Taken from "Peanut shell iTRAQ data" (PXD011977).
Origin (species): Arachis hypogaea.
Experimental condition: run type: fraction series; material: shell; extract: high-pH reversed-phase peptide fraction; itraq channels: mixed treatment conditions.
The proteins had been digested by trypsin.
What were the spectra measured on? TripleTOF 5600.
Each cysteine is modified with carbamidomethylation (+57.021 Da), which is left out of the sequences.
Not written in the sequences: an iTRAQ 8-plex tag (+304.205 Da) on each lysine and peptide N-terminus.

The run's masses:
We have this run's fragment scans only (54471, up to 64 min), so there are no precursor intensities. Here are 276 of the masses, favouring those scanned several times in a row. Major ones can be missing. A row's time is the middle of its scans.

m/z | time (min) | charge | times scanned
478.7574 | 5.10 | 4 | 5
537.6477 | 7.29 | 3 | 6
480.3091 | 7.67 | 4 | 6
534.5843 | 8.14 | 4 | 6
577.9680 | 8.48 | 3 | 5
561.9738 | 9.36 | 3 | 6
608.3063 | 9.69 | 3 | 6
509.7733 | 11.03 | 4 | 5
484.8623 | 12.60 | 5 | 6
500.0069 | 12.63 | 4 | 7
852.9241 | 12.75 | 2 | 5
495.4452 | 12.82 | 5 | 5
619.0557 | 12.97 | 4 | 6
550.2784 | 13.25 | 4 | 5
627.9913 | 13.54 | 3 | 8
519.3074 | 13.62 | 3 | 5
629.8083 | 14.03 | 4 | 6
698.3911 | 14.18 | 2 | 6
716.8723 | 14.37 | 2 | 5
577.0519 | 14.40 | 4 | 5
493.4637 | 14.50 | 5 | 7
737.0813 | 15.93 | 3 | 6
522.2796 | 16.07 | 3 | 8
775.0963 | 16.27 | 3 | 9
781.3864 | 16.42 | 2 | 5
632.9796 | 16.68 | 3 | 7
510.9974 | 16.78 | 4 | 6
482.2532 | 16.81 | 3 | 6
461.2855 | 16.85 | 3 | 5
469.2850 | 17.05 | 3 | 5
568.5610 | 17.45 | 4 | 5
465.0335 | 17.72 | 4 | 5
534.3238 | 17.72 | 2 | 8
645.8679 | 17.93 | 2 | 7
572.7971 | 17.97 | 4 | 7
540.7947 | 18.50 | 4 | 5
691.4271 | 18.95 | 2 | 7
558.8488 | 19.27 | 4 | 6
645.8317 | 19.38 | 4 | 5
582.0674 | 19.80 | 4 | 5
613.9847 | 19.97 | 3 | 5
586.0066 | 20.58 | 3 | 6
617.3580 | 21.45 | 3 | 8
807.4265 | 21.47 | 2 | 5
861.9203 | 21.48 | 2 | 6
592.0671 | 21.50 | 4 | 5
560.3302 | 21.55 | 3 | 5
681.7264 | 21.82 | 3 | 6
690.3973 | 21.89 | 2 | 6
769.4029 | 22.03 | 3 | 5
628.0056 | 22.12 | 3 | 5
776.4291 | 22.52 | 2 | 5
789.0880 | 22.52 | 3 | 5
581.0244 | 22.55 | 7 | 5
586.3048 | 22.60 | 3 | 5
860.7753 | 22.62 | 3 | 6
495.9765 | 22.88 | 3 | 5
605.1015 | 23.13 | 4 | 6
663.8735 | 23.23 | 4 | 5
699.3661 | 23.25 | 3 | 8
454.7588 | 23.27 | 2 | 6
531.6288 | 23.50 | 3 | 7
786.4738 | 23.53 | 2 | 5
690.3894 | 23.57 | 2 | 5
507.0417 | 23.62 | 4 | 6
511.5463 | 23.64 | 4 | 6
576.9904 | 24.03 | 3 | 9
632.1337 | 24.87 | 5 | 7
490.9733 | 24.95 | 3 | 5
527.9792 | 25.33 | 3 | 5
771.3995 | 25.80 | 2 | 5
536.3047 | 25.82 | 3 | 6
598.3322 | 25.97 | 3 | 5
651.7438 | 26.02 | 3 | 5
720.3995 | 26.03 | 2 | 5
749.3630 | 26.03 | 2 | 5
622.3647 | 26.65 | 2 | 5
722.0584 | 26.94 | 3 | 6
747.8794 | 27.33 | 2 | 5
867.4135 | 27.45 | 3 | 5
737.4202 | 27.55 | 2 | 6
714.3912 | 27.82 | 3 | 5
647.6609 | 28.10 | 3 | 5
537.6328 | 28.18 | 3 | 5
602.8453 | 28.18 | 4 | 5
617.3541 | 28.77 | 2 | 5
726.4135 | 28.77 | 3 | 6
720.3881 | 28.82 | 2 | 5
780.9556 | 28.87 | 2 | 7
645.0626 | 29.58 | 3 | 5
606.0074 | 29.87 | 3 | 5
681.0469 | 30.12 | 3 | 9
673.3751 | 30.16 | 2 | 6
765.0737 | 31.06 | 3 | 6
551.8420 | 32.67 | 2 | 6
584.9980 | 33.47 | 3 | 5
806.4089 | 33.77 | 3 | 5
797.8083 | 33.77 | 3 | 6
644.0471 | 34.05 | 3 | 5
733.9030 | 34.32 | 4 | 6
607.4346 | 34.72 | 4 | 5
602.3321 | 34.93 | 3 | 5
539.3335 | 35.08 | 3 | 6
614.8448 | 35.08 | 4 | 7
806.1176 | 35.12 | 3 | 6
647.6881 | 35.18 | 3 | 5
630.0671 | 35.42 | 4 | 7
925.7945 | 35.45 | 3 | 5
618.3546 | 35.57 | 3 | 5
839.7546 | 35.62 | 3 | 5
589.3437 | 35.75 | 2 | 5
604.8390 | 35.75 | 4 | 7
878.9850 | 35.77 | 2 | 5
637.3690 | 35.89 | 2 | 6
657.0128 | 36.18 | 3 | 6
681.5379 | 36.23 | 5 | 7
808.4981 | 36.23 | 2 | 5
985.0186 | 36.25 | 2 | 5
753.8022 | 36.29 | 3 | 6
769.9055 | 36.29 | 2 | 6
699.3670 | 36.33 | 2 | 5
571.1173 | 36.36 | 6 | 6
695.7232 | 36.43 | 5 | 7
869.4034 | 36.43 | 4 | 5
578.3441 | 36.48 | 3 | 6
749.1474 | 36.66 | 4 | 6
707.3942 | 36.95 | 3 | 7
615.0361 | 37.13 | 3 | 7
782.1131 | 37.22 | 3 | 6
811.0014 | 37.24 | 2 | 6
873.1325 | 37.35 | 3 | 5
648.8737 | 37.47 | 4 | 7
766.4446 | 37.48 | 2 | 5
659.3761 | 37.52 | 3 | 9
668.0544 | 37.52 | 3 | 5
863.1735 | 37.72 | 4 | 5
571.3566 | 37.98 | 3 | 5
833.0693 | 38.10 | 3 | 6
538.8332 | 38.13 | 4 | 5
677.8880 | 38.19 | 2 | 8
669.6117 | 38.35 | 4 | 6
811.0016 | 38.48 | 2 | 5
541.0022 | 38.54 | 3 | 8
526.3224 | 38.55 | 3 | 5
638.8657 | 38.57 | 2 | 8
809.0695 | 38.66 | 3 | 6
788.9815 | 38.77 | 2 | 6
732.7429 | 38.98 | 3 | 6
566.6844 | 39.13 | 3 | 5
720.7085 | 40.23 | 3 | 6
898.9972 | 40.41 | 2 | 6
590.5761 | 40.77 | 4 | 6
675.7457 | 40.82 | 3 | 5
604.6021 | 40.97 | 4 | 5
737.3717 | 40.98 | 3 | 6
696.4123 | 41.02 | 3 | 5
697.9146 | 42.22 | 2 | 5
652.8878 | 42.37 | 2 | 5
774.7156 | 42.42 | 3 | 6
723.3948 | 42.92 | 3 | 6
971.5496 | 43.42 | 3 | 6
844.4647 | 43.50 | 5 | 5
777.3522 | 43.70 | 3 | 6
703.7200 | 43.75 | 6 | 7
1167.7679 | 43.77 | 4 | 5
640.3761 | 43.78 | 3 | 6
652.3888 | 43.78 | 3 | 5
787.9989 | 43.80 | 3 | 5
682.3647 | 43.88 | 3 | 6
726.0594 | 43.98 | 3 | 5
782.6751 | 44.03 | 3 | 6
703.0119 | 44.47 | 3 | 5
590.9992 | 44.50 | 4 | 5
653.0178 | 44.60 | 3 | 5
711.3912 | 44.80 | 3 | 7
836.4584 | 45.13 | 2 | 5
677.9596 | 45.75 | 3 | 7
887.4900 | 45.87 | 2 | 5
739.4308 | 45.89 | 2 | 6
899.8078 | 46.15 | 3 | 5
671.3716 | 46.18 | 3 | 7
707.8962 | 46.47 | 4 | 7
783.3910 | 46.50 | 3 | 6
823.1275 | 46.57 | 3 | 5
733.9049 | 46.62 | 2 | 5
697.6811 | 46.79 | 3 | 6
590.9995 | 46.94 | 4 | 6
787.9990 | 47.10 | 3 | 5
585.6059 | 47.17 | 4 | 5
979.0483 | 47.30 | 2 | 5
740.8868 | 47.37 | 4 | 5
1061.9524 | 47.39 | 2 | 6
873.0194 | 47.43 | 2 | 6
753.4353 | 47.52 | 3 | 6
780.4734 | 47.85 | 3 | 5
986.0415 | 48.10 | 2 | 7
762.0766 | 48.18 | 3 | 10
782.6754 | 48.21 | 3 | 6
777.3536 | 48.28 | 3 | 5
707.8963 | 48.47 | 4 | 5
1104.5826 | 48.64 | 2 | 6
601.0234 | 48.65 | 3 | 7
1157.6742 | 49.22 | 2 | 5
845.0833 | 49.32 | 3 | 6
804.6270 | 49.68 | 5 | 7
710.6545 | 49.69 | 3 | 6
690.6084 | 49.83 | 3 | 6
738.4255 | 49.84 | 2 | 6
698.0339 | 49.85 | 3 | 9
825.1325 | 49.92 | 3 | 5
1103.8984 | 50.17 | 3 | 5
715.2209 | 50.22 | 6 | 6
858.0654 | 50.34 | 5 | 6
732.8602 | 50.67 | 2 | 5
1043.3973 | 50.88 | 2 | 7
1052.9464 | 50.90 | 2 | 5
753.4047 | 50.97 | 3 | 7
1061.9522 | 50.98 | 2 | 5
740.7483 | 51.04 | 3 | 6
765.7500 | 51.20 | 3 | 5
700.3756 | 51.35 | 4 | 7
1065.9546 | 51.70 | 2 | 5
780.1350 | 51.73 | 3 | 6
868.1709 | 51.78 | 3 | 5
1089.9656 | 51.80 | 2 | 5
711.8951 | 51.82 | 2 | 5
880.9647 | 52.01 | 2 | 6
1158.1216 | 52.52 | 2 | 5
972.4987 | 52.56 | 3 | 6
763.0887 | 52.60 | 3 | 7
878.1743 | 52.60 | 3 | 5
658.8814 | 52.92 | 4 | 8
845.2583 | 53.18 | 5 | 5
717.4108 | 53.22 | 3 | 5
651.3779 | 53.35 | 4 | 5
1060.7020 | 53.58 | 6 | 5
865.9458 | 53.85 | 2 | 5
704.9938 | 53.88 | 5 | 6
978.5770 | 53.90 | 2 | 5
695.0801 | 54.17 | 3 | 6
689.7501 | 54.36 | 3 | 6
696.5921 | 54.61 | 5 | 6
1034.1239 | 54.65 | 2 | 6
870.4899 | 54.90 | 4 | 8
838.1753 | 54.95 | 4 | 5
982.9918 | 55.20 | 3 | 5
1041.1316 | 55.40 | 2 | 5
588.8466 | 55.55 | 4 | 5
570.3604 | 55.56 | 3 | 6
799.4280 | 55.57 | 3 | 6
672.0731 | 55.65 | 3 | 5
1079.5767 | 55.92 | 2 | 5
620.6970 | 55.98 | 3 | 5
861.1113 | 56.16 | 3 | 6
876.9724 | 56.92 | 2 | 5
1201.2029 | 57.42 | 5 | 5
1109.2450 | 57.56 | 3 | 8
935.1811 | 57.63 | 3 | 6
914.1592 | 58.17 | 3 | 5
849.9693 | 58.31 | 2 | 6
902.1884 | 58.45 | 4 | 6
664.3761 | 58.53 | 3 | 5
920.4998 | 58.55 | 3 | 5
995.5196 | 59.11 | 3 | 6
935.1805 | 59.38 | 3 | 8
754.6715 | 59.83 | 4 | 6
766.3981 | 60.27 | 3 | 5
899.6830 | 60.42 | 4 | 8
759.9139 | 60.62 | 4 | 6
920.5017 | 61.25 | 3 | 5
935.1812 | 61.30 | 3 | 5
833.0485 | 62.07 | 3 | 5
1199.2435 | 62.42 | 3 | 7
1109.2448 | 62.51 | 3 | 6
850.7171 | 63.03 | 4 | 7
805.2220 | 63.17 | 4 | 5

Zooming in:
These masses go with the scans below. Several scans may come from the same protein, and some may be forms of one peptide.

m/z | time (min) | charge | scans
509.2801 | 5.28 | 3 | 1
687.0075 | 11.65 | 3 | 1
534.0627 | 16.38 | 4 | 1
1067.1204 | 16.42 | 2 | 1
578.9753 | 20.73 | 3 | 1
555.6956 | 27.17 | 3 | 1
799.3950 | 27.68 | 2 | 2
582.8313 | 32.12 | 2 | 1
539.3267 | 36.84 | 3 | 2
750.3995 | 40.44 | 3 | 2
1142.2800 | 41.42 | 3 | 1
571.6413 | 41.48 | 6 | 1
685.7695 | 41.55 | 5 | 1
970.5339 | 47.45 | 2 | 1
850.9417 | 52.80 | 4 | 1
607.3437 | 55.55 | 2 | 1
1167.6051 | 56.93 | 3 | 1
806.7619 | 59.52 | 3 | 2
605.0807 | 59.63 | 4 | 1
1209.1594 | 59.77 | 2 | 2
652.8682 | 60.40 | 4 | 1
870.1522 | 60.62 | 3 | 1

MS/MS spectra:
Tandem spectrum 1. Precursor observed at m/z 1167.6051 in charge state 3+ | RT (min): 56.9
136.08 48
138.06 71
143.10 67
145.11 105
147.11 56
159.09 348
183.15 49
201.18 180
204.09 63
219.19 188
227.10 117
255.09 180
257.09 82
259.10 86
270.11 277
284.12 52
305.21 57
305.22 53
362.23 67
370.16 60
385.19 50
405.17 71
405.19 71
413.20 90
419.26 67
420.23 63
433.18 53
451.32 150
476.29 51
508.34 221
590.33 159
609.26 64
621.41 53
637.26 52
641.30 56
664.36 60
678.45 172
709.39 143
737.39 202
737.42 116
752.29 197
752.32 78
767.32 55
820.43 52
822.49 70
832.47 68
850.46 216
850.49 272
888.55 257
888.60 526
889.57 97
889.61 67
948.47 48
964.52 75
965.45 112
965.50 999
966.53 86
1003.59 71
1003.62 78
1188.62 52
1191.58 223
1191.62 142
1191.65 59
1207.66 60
Best match: no confident match

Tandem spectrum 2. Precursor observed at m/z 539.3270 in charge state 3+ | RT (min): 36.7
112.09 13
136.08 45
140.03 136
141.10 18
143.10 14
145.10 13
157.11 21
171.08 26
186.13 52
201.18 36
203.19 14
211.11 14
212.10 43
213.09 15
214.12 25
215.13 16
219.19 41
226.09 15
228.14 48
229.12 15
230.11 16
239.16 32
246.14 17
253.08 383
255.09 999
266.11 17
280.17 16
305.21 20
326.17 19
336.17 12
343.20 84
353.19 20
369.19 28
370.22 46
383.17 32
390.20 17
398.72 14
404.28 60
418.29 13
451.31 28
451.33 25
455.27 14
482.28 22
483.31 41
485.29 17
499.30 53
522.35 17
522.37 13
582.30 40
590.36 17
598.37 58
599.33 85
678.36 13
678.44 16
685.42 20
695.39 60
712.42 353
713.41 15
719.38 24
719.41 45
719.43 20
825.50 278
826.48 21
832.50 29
Best match: VWEIVYAK, probable
Source protein: Anaphase-promoting complex subunit 4 WD40 domain-containing protein (Ahy_A04g018585, A0A445DE04)
Matched peaks: 451.31 y1, 522.35 y2, 685.42 y3, 404.28 b1, 590.36 b2, 719.41 b3, 832.50 b4, 136.08 Imm-Y

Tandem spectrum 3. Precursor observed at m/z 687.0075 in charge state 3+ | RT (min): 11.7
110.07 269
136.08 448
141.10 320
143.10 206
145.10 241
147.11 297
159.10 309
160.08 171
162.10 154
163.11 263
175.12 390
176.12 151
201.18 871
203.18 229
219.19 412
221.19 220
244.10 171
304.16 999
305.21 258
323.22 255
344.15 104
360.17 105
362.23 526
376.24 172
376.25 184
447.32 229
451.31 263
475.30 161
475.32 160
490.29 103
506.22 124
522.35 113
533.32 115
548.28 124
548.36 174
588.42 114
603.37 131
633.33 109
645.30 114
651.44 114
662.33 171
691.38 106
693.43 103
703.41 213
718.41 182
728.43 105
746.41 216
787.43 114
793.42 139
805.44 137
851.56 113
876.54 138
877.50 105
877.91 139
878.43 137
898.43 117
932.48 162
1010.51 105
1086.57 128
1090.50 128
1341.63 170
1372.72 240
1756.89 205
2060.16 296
Best match: GIQDSFGVSSDSRDER, secure
Source protein: Macro domain-containing protein (Ahy_B02g061260, A0A445AKG4)
Matched peaks: 175.12 y1, 304.16 y2, 662.33 y5, 362.23 b1, 475.32 b2, 603.37 b3, 718.41 b4, 805.44 b5, 878.43 b14++, 645.30 y5-NH3, 787.43 b5-H2O, 447.32 a2

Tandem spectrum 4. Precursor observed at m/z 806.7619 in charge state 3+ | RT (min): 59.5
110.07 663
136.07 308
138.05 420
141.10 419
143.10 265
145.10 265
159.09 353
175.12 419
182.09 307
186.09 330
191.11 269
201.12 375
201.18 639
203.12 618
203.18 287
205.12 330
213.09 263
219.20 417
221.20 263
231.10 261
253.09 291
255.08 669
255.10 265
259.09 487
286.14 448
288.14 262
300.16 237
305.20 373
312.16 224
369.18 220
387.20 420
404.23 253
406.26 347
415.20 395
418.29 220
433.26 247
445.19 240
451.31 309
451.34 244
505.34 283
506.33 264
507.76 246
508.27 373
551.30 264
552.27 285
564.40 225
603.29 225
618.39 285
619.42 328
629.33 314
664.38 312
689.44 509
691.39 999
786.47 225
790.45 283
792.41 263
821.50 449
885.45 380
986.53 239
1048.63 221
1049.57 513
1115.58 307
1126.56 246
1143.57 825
Best match: no confident match

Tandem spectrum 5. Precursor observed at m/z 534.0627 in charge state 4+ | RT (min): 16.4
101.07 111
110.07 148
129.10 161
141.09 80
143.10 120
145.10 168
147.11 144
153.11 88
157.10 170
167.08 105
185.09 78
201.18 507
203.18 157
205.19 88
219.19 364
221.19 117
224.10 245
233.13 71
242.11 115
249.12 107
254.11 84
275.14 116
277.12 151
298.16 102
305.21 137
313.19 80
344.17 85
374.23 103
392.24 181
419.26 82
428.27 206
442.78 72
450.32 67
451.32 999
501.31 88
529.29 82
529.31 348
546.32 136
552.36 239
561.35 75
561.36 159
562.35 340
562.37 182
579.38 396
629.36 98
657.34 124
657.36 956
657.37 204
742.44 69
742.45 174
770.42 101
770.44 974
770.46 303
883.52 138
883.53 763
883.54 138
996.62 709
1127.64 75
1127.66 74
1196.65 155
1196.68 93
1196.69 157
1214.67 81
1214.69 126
Best match: SHQLILMSPSGVQK, secure
Source protein: Probable bifunctional methylthioribulose-1-phosphate dehydratase/enolase-phosphatase E1 (Ahy_B08g092587, A0A444Y4A9)
Matched peaks: 451.32 y1, 579.38 y2, 392.24 b1, 529.31 b2, 657.36 b3, 770.44 b4, 883.53 b5, 996.62 b6, 1127.66 b7, 1214.69 b8, 561.36 y2-H2O, 562.35 y2-NH3, 1196.68 b8-H2O, 501.31 a2, 629.36 a3, 742.45 a4, 129.10 internal GV-CO, 157.10 internal GV, 167.08 internal SP-H2O, 185.09 internal SP, 224.10 internal PSG-H2O, 242.11 internal PSG, 101.07 Imm-Q, 110.07 Imm-H, 305.21 tag ion

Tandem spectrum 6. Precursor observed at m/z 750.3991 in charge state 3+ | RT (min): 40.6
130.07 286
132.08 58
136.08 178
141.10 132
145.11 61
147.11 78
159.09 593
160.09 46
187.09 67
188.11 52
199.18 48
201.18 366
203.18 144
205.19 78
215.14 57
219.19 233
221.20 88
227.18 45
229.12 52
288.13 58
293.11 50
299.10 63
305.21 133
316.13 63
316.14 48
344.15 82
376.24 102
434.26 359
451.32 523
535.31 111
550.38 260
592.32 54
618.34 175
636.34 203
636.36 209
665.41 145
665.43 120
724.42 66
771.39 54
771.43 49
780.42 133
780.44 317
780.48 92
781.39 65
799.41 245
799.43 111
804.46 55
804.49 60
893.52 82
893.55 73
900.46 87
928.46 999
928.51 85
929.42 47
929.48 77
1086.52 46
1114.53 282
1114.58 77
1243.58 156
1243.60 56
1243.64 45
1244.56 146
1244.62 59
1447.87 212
Best match: ETTYEWELLN[Deamidated]DVK, secure
Source protein: Endoplasmin homolog (Ahy_A07g034704, A0A445CCH7)
Matched peaks: 451.32 y1, 550.38 y2, 665.41 y3, 780.44 y4, 893.52 y5, 434.26 b1, 535.31 b2, 636.36 b3, 799.41 b4, 928.46 b5, 1114.53 b6, 1243.58 b7, 618.34 b3-H2O, 781.39 b4-H2O, 900.46 a5, 227.18 internal LL, 229.12 internal LN[Deamidated], 288.13 internal EW-CO, 293.11 internal YE, 316.13 internal EW, 344.15 internal LN[Deamidated]D, 136.08 Imm-Y, 159.09 Imm-W

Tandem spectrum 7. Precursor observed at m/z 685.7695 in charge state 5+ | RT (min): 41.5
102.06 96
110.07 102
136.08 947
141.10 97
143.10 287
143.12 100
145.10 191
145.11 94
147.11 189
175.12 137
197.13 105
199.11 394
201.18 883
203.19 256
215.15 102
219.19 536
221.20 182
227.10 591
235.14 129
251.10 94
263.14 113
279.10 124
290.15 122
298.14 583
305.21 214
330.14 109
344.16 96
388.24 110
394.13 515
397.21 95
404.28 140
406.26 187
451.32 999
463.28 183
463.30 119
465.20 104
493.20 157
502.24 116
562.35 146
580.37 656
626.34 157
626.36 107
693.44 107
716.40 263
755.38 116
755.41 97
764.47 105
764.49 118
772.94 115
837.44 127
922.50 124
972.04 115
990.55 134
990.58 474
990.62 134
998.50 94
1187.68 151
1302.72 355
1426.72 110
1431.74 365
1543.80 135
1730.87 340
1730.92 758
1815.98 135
Best match: TGYEKDELEGIVYDDVPEALEK, secure
Source protein: Probable bifunctional methylthioribulose-1-phosphate dehydratase/enolase-phosphatase E1 (Ahy_B08g092587, A0A444Y4A9)
Matched peaks: 451.32 y1, 580.37 y2, 693.44 y3, 764.49 y4, 990.58 y6, 406.26 b1, 463.28 b2, 626.34 b3, 755.38 b4, 1187.68 b5, 1302.72 b6, 1431.74 b7, 772.94 b8++, 837.44 b9++, 1730.92 b10, 922.50 b11++, 972.04 b12++, 562.35 y2-H2O, 199.11 internal PE-CO, 227.10 internal PE, 251.10 internal YD-CO, 279.10 internal YD, 493.20 internal VYDD, 136.08 Imm-Y, 305.21 tag ion

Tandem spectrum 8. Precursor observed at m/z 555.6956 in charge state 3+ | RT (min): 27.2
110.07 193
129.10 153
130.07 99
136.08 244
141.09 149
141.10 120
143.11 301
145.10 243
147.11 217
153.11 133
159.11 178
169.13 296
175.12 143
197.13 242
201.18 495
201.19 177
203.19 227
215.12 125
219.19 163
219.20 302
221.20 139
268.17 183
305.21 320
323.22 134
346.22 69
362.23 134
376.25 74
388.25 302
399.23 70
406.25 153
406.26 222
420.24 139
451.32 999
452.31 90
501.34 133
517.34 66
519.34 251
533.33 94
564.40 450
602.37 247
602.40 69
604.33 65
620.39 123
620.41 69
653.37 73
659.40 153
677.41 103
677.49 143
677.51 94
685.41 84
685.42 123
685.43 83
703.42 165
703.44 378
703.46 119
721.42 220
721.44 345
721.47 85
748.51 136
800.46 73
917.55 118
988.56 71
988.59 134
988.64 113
Best match: TLTTPVALIK, secure
Source protein: Phosphoinositide phospholipase C (Ahy_A10g049788, A0A445B7X5)
Matched peaks: 451.32 y1, 564.40 y2, 677.49 y3, 748.51 y4, 406.26 b1, 519.34 b2, 620.39 b3, 721.44 b4, 917.55 b6, 988.59 b7, 501.34 b2-H2O, 602.37 b3-H2O, 703.44 b4-H2O

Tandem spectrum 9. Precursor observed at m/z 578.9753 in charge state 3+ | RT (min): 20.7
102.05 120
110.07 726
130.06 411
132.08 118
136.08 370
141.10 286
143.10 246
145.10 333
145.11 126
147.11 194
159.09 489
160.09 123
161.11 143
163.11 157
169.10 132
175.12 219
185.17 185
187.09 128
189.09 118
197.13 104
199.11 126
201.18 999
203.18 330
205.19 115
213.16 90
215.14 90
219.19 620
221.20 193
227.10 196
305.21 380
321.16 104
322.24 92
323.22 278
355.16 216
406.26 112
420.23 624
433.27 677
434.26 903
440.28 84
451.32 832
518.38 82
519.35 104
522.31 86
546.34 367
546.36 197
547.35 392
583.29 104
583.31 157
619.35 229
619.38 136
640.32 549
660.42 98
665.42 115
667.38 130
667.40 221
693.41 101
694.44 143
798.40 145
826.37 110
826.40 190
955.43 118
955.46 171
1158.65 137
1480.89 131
Best match: N[Deamidated]YGWELSEK, secure
Source protein: Glutathione reductase (Ahy_B09g094549, A0A444XBH6)
Matched peaks: 451.32 y1, 667.40 y3, 420.23 b1, 583.31 b2, 640.32 b3, 826.40 b4, 955.46 b5, 102.05 Imm-E, 136.08 Imm-Y, 159.09 Imm-W

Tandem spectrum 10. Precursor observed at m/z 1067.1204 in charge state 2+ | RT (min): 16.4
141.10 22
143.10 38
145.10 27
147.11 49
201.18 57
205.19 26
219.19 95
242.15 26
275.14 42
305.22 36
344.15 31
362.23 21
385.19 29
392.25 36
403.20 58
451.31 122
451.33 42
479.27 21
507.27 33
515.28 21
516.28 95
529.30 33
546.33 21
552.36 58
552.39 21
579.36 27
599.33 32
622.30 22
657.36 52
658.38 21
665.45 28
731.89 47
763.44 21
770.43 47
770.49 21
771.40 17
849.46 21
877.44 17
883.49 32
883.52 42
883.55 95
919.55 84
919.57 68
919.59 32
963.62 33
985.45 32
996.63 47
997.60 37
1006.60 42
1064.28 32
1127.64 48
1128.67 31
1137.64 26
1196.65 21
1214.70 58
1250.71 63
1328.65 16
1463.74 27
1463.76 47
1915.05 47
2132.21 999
The same neutral mass as scan 5, at another charge and at about the same time. Shared peaks include that scan's b1, b2, b3, b4, b5, b6, b7 and b8.
Best match: SHQLILMSPSGVQK, secure
Source protein: Probable bifunctional methylthioribulose-1-phosphate dehydratase/enolase-phosphatase E1 (Ahy_B08g092587, A0A444Y4A9)
Matched peaks: 919.55 y6, 1006.60 y7, 1137.64 y8, 1250.71 y9, 392.25 b1, 529.30 b2, 657.36 b3, 770.43 b4, 883.52 b5, 996.63 b6, 1127.64 b7, 1214.70 b8, 599.33 b8-NH3++

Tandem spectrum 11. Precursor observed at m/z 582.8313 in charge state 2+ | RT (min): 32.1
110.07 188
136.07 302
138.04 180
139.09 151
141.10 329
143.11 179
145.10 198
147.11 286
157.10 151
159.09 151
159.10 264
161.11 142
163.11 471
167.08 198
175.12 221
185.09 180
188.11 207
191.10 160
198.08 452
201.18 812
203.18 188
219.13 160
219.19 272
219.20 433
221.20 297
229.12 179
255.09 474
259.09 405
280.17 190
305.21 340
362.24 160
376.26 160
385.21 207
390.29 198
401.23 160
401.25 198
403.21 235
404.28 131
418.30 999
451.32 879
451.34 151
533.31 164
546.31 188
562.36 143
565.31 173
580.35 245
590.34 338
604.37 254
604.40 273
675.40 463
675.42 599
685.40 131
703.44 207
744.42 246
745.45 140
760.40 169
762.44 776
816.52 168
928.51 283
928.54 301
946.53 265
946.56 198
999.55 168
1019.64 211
Best match: LWASPSLS, probable
Source protein: Anaphase-promoting complex subunit 4 WD40 domain-containing protein (Ahy_A04g018585, A0A445DE04)
Matched peaks: 219.13 y2, 403.21 y4, 418.30 b1, 604.37 b2, 675.42 b3, 762.44 b4, 946.53 b6, 385.21 y4-H2O, 744.42 b4-H2O, 928.51 b6-H2O, 390.29 a1, 305.21 tag ion

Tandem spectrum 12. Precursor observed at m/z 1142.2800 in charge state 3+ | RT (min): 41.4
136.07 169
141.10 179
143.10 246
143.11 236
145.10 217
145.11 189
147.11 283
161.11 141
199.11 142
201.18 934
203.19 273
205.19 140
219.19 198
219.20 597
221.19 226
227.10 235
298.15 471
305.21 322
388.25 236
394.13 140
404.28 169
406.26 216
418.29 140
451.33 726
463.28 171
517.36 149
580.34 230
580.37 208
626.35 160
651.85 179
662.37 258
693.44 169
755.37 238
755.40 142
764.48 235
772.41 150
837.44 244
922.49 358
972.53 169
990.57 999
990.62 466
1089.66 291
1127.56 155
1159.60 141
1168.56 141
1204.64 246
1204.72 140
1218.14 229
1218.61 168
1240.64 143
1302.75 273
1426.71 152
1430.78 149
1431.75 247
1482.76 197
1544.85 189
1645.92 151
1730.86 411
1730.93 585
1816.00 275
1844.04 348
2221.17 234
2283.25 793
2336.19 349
Same neutral mass as scan 7, in a different charge state and at about the same time. Recurring here: that scan's b9++, b10, b11++, y1, y2, y3, y4 and y6.
Best match: TGYEKDELEGIVYDDVPEALEK, secure
Source protein: Probable bifunctional methylthioribulose-1-phosphate dehydratase/enolase-phosphatase E1 (Ahy_B08g092587, A0A444Y4A9)
Matched peaks: 451.33 y1, 580.37 y2, 693.44 y3, 764.48 y4, 990.57 y6, 1089.66 y7, 1482.76 y10, 406.26 b1, 463.28 b2, 626.35 b3, 755.40 b4, 651.85 b6++, 1431.75 b7, 1544.85 b8, 837.44 b9++, 1730.93 b10, 922.49 b11++, 2221.17 b14, 2336.19 b15, 1218.14 b16++, 1159.60 b15-H2O++, 394.13 internal YDD, 136.07 Imm-Y, 305.21 tag ion

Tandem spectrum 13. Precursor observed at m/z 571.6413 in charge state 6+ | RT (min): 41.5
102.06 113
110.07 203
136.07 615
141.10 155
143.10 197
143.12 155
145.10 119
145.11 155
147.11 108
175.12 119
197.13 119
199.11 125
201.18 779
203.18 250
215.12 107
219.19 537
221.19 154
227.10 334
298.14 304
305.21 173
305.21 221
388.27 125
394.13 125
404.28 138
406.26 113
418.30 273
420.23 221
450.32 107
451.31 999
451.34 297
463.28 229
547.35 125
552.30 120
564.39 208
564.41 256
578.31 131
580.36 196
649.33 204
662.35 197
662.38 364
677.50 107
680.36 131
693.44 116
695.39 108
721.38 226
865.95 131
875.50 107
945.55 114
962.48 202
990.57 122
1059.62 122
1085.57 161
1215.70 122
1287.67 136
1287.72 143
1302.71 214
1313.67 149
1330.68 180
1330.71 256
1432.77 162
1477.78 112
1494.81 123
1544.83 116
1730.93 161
Same neutral mass as scan 7, at another charge and at about the same time. Shared peaks include scan 7's b1, b2, b6, y1, y2, y3 and y6.
Best match: TGYEKDELEGIVYDDVPEALEK, probable
Source protein: Probable bifunctional methylthioribulose-1-phosphate dehydratase/enolase-phosphatase E1 (Ahy_B08g092587, A0A444Y4A9)
Matched peaks: 451.31 y1, 580.36 y2, 693.44 y3, 990.57 y6, 406.26 b1, 463.28 b2, 1302.71 b6, 1544.83 b8, 865.95 b10++, 875.50 y5-H2O, 394.13 internal YDD, 102.06 Imm-E, 136.07 Imm-Y

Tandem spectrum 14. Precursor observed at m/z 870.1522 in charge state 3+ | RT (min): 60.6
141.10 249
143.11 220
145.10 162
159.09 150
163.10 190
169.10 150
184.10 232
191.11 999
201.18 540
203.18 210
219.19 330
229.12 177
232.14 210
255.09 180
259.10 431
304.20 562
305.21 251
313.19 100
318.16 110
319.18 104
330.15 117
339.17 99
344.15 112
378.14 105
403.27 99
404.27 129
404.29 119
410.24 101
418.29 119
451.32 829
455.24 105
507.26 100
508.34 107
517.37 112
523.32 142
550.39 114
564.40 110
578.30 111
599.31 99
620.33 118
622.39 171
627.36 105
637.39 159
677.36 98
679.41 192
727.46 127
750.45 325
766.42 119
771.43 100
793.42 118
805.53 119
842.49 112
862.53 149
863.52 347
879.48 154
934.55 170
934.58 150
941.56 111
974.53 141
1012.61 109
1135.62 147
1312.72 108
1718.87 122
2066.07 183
Best match: FAVGALAFDDVSVAVDYLK, secure
Source protein: Vta1/callose synthase N-terminal domain-containing protein (Ahy_A07g031244, A0A445C3A9)
Matched peaks: 451.32 y1, 564.40 y2, 727.46 y3, 842.49 y4, 941.56 y5, 1012.61 y6, 523.32 b2, 622.39 b3, 679.41 b4, 750.45 b5, 863.52 b6, 934.55 b7, 305.21 tag ion

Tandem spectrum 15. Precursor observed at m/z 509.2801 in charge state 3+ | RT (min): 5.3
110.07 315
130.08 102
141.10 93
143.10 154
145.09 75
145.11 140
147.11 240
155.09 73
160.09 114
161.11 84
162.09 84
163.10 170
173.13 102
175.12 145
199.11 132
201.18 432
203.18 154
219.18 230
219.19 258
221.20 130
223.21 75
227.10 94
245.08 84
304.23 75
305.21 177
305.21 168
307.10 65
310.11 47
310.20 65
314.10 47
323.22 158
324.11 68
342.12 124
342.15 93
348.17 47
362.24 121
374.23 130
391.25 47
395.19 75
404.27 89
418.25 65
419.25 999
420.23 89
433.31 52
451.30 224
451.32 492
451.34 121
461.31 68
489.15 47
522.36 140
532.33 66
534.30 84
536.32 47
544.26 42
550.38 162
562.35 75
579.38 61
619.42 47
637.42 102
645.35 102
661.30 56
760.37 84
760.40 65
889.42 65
Best match: NPEDESVK, secure
Source protein: Endoplasmin homolog (Ahy_A07g034704, A0A445CCH7)
Matched peaks: 451.32 y1, 550.38 y2, 637.42 y3, 419.25 b1, 645.35 b3, 760.37 b4, 889.42 b5, 433.31 y1-H2O, 619.42 y3-H2O, 310.20 y3-H2O++, 305.21 tag ion

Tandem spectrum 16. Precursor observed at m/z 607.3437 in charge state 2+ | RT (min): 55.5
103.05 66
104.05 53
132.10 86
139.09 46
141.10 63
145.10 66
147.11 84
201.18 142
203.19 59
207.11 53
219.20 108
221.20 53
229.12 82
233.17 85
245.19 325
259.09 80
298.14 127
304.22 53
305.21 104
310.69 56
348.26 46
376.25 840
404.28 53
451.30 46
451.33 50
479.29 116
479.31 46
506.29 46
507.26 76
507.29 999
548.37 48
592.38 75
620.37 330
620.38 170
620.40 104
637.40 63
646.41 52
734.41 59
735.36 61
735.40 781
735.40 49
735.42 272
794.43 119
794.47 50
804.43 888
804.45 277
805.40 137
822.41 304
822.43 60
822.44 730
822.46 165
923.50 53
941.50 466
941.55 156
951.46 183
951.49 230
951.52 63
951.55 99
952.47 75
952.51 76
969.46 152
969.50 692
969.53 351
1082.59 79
Best match: AMLDSFLL, secure
Source protein: PsbP C-terminal domain-containing protein (Ahy_A10g047382, A0A445B2D4)
Matched peaks: 132.10 y1, 245.19 y2, 479.29 y4, 376.25 b1, 507.29 b2, 620.38 b3, 735.40 b4, 822.43 b5, 969.50 b6, 1082.59 b7, 804.43 b5-H2O, 951.49 b6-H2O, 348.26 a1, 592.38 a3, 941.50 a6, 229.12 internal LD, 104.05 Imm-M, 305.21 tag ion

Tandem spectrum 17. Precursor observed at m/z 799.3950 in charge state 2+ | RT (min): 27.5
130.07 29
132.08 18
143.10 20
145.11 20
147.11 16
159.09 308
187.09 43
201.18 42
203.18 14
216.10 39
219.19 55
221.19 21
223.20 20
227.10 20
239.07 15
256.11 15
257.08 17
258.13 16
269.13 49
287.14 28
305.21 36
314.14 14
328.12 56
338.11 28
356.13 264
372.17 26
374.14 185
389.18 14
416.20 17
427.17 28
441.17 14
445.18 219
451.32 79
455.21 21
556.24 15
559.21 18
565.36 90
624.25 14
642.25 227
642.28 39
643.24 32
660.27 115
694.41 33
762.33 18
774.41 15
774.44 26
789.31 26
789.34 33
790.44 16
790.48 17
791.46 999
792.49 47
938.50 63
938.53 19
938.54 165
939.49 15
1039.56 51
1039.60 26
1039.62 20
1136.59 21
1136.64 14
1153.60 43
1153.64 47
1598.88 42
Best match: unidentified

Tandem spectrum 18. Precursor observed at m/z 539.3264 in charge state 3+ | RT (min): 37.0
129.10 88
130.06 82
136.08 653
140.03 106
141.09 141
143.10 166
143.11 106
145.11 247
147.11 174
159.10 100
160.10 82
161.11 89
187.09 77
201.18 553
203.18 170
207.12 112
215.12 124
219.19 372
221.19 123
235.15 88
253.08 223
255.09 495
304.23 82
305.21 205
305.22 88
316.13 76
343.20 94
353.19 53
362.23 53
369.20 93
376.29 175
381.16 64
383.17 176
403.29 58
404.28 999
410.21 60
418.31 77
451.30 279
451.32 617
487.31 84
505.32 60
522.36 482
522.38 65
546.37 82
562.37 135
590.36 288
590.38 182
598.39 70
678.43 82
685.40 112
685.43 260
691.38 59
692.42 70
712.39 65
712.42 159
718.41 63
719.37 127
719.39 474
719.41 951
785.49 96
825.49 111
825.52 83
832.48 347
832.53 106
The same precursor as scan 2 and at about the same time. Shared peaks include that scan's b1, b2, b3, y1, y2 and y3.
Best match: VWEIVYAK, secure
Source protein: Anaphase-promoting complex subunit 4 WD40 domain-containing protein (Ahy_A04g018585, A0A445DE04)
Matched peaks: 451.32 y1, 522.36 y2, 685.43 y3, 404.28 b1, 590.36 b2, 719.41 b3, 832.48 b4, 505.32 y2-NH3, 376.29 a1, 562.37 a2, 136.08 Imm-Y

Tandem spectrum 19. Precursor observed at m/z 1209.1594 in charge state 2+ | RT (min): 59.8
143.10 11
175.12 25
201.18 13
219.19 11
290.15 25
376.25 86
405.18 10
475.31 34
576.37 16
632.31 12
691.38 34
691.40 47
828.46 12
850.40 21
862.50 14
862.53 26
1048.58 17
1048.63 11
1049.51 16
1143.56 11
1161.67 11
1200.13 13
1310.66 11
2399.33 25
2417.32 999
Best match: AVTDHGEELIADVVLFATGR, secure
Source protein: Glutathione reductase (Ahy_B09g094549, A0A444XBH6)
Matched peaks: 175.12 y1, 862.50 y8, 1048.58 y10, 1161.67 y11, 376.25 b1, 475.31 b2, 576.37 b3, 691.40 b4, 828.46 b5, 1143.56 b8, 1200.13 p-H2O++, 2417.32 p

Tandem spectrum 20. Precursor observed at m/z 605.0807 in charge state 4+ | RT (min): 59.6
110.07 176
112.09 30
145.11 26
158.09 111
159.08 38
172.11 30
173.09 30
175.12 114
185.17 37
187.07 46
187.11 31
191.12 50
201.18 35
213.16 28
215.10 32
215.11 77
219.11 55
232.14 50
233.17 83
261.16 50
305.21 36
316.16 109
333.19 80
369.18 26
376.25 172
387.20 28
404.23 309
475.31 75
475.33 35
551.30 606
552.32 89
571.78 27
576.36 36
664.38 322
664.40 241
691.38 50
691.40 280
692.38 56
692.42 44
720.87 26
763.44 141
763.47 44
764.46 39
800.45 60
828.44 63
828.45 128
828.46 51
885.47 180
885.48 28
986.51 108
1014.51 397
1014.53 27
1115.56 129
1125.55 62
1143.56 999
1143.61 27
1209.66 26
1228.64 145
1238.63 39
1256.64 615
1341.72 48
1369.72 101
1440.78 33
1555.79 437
Same neutral mass as scan 19, at another charge and at about the same time. Shared peaks include that scan's b1, b2, b3, b4, b5, b8 and y1.
Best match: AVTDHGEELIADVVLFATGR, secure
Source protein: Glutathione reductase (Ahy_B09g094549, A0A444XBH6)
Matched peaks: 175.12 y1, 232.14 y2, 333.19 y3, 404.23 y4, 551.30 y5, 664.38 y6, 763.44 y7, 376.25 b1, 475.31 b2, 576.36 b3, 691.40 b4, 828.45 b5, 885.47 b6, 1014.51 b7, 1143.56 b8, 1256.64 b9, 1369.72 b10, 1440.78 b11, 720.87 b11++, 1555.79 b12, 158.09 y1-NH3, 215.11 y2-NH3, 316.16 y3-NH3, 387.20 y4-NH3, 1125.55 b8-H2O, 1238.63 b9-H2O, 800.45 a5, 1115.56 a8, 1228.64 a9, 1341.72 a10, 159.08 internal TG, 173.09 internal AT, 185.17 internal VL-CO, 187.07 internal GE, 191.12 internal FA-CO, 213.16 internal VL, 219.11 internal FA, 233.17 internal LF-CO, 261.16 internal LF, 110.07 Imm-H, 112.09 Imm-R-NH3, 305.21 tag ion

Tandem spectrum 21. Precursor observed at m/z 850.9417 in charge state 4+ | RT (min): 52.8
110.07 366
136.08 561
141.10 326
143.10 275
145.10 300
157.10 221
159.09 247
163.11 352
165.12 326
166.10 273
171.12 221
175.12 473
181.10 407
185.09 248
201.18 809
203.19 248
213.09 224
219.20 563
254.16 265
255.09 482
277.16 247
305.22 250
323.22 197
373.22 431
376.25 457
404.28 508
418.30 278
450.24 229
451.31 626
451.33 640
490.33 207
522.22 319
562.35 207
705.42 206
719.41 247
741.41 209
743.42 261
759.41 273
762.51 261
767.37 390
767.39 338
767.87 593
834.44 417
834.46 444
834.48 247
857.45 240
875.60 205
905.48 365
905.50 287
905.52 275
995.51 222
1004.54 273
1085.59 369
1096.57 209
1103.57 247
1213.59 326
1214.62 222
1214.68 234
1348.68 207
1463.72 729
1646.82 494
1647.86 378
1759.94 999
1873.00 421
Best match: VSLDDAPTLAFPSISTSDFQFNYEK, probable
Source protein: Macro domain-containing protein (Ahy_B02g061260, A0A445AKG4)
Matched peaks: 451.33 y1, 743.42 y3, 857.45 y4, 1004.54 y5, 404.28 b1, 719.41 b4, 834.46 b5, 905.48 b6, 1103.57 b8, 562.35 y2-H2O, 1463.72 y9-H2O, 1085.59 b8-H2O, 136.08 Imm-Y

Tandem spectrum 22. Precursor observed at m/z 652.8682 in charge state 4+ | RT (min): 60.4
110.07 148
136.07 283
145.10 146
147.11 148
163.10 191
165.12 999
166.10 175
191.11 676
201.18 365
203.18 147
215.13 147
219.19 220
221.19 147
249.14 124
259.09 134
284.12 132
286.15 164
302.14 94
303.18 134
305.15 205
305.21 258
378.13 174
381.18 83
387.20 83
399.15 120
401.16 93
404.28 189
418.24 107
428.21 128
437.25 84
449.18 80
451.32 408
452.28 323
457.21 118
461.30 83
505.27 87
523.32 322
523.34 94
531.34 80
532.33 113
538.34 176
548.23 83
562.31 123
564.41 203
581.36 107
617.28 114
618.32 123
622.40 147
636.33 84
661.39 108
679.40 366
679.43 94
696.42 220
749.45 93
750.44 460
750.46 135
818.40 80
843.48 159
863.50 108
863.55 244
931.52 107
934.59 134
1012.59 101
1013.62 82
The same neutral mass as scan 14, at another charge and at about the same time. The peaks in common include scan 14's b2, b4, b5, y1, y2 and y6.
Best match: FAVGALAFDDVSVAVDYLK, probable
Source protein: Vta1/callose synthase N-terminal domain-containing protein (Ahy_A07g031244, A0A445C3A9)
Matched peaks: 451.32 y1, 564.41 y2, 1012.59 y6, 452.28 b1, 523.32 b2, 679.40 b4, 750.44 b5, 863.55 b6, 661.39 b4-H2O

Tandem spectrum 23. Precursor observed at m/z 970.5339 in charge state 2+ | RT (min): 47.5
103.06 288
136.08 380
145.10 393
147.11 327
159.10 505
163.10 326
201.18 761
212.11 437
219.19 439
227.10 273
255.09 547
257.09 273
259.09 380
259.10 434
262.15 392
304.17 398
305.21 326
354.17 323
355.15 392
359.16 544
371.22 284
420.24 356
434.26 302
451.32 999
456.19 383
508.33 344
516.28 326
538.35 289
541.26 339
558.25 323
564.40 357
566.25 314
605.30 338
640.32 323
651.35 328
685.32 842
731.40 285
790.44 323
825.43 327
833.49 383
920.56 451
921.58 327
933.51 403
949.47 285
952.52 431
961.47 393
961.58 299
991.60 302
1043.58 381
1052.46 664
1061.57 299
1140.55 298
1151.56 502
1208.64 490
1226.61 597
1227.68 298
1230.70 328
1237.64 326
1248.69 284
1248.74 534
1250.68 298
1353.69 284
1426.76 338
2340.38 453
Best match: unknown

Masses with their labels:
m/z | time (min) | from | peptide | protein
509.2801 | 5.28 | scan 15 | NPEDESVK | Endoplasmin homolog (A0A445CCH7)
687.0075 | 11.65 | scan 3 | GIQDSFGVSSDSRDER | Macro domain-containing protein (A0A445AKG4)
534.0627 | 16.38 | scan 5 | SHQLILMSPSGVQK | Probable bifunctional methylthioribulose-1-phosphate dehydratase/enolase-phosphatase E1 (A0A444Y4A9)
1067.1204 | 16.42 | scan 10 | SHQLILMSPSGVQK | Probable bifunctional methylthioribulose-1-phosphate dehydratase/enolase-phosphatase E1 (A0A444Y4A9)
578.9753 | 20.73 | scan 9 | N[Deamidated]YGWELSEK | Glutathione reductase (A0A444XBH6)
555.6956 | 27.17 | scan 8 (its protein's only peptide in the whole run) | TLTTPVALIK | Phosphoinositide phospholipase C (A0A445B7X5) (rests on one peptide)
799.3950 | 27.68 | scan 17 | not assigned | -
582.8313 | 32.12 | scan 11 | LWASPSLS | Anaphase-promoting complex subunit 4 WD40 domain-containing protein (A0A445DE04)
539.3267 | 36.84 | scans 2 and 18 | VWEIVYAK | Anaphase-promoting complex subunit 4 WD40 domain-containing protein (A0A445DE04)
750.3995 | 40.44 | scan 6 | ETTYEWELLN[Deamidated]DVK | Endoplasmin homolog (A0A445CCH7)
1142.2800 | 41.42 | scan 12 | TGYEKDELEGIVYDDVPEALEK | Probable bifunctional methylthioribulose-1-phosphate dehydratase/enolase-phosphatase E1 (A0A444Y4A9)
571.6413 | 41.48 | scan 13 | TGYEKDELEGIVYDDVPEALEK | Probable bifunctional methylthioribulose-1-phosphate dehydratase/enolase-phosphatase E1 (A0A444Y4A9)
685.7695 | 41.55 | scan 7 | TGYEKDELEGIVYDDVPEALEK | Probable bifunctional methylthioribulose-1-phosphate dehydratase/enolase-phosphatase E1 (A0A444Y4A9)
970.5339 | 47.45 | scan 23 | not assigned | -
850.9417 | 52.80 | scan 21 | VSLDDAPTLAFPSISTSDFQFNYEK | Macro domain-containing protein (A0A445AKG4)
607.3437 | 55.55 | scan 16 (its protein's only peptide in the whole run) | AMLDSFLL | PsbP C-terminal domain-containing protein (A0A445B2D4) (rests on one peptide)
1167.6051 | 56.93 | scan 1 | not assigned | -
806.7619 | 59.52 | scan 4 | not assigned | -
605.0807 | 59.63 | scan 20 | AVTDHGEELIADVVLFATGR | Glutathione reductase (A0A444XBH6)
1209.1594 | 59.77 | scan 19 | AVTDHGEELIADVVLFATGR | Glutathione reductase (A0A444XBH6)
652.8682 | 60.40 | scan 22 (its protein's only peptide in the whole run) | FAVGALAFDDVSVAVDYLK | Vta1/callose synthase N-terminal domain-containing protein (A0A445C3A9) (rests on one peptide)
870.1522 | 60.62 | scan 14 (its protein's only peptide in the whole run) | FAVGALAFDDVSVAVDYLK | Vta1/callose synthase N-terminal domain-containing protein (A0A445C3A9) (rests on one peptide)

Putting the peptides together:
- Scans 2, 11 and 18: 2 peptides of Anaphase-promoting complex subunit 4 WD40 domain-containing protein (Ahy_A04g018585, A0A445DE04). These scans cover residues 341-348 and 497-504 of its 504 residues.
- Scans 3 and 21: 2 peptides of Macro domain-containing protein (Ahy_B02g061260, A0A445AKG4). These scans cover residues 269-293 and 525-540 of its 757 residues.
- Scans 5, 7, 10, 12 and 13: 2 peptides of Probable bifunctional methylthioribulose-1-phosphate dehydratase/enolase-phosphatase E1 (Ahy_B08g092587, A0A444Y4A9). These scans cover residues 64-77 and 388-409 of its 545 residues.
- Scans 6 and 15: 2 peptides of Endoplasmin homolog (Ahy_A07g034704, A0A445CCH7). These scans cover residues 332-344 and 725-732 of its 805 residues.
- Scans 9, 19 and 20: 2 peptides of Glutathione reductase (Ahy_B09g094549, A0A444XBH6). These scans cover residues 97-105 and 277-296 of its 496 residues.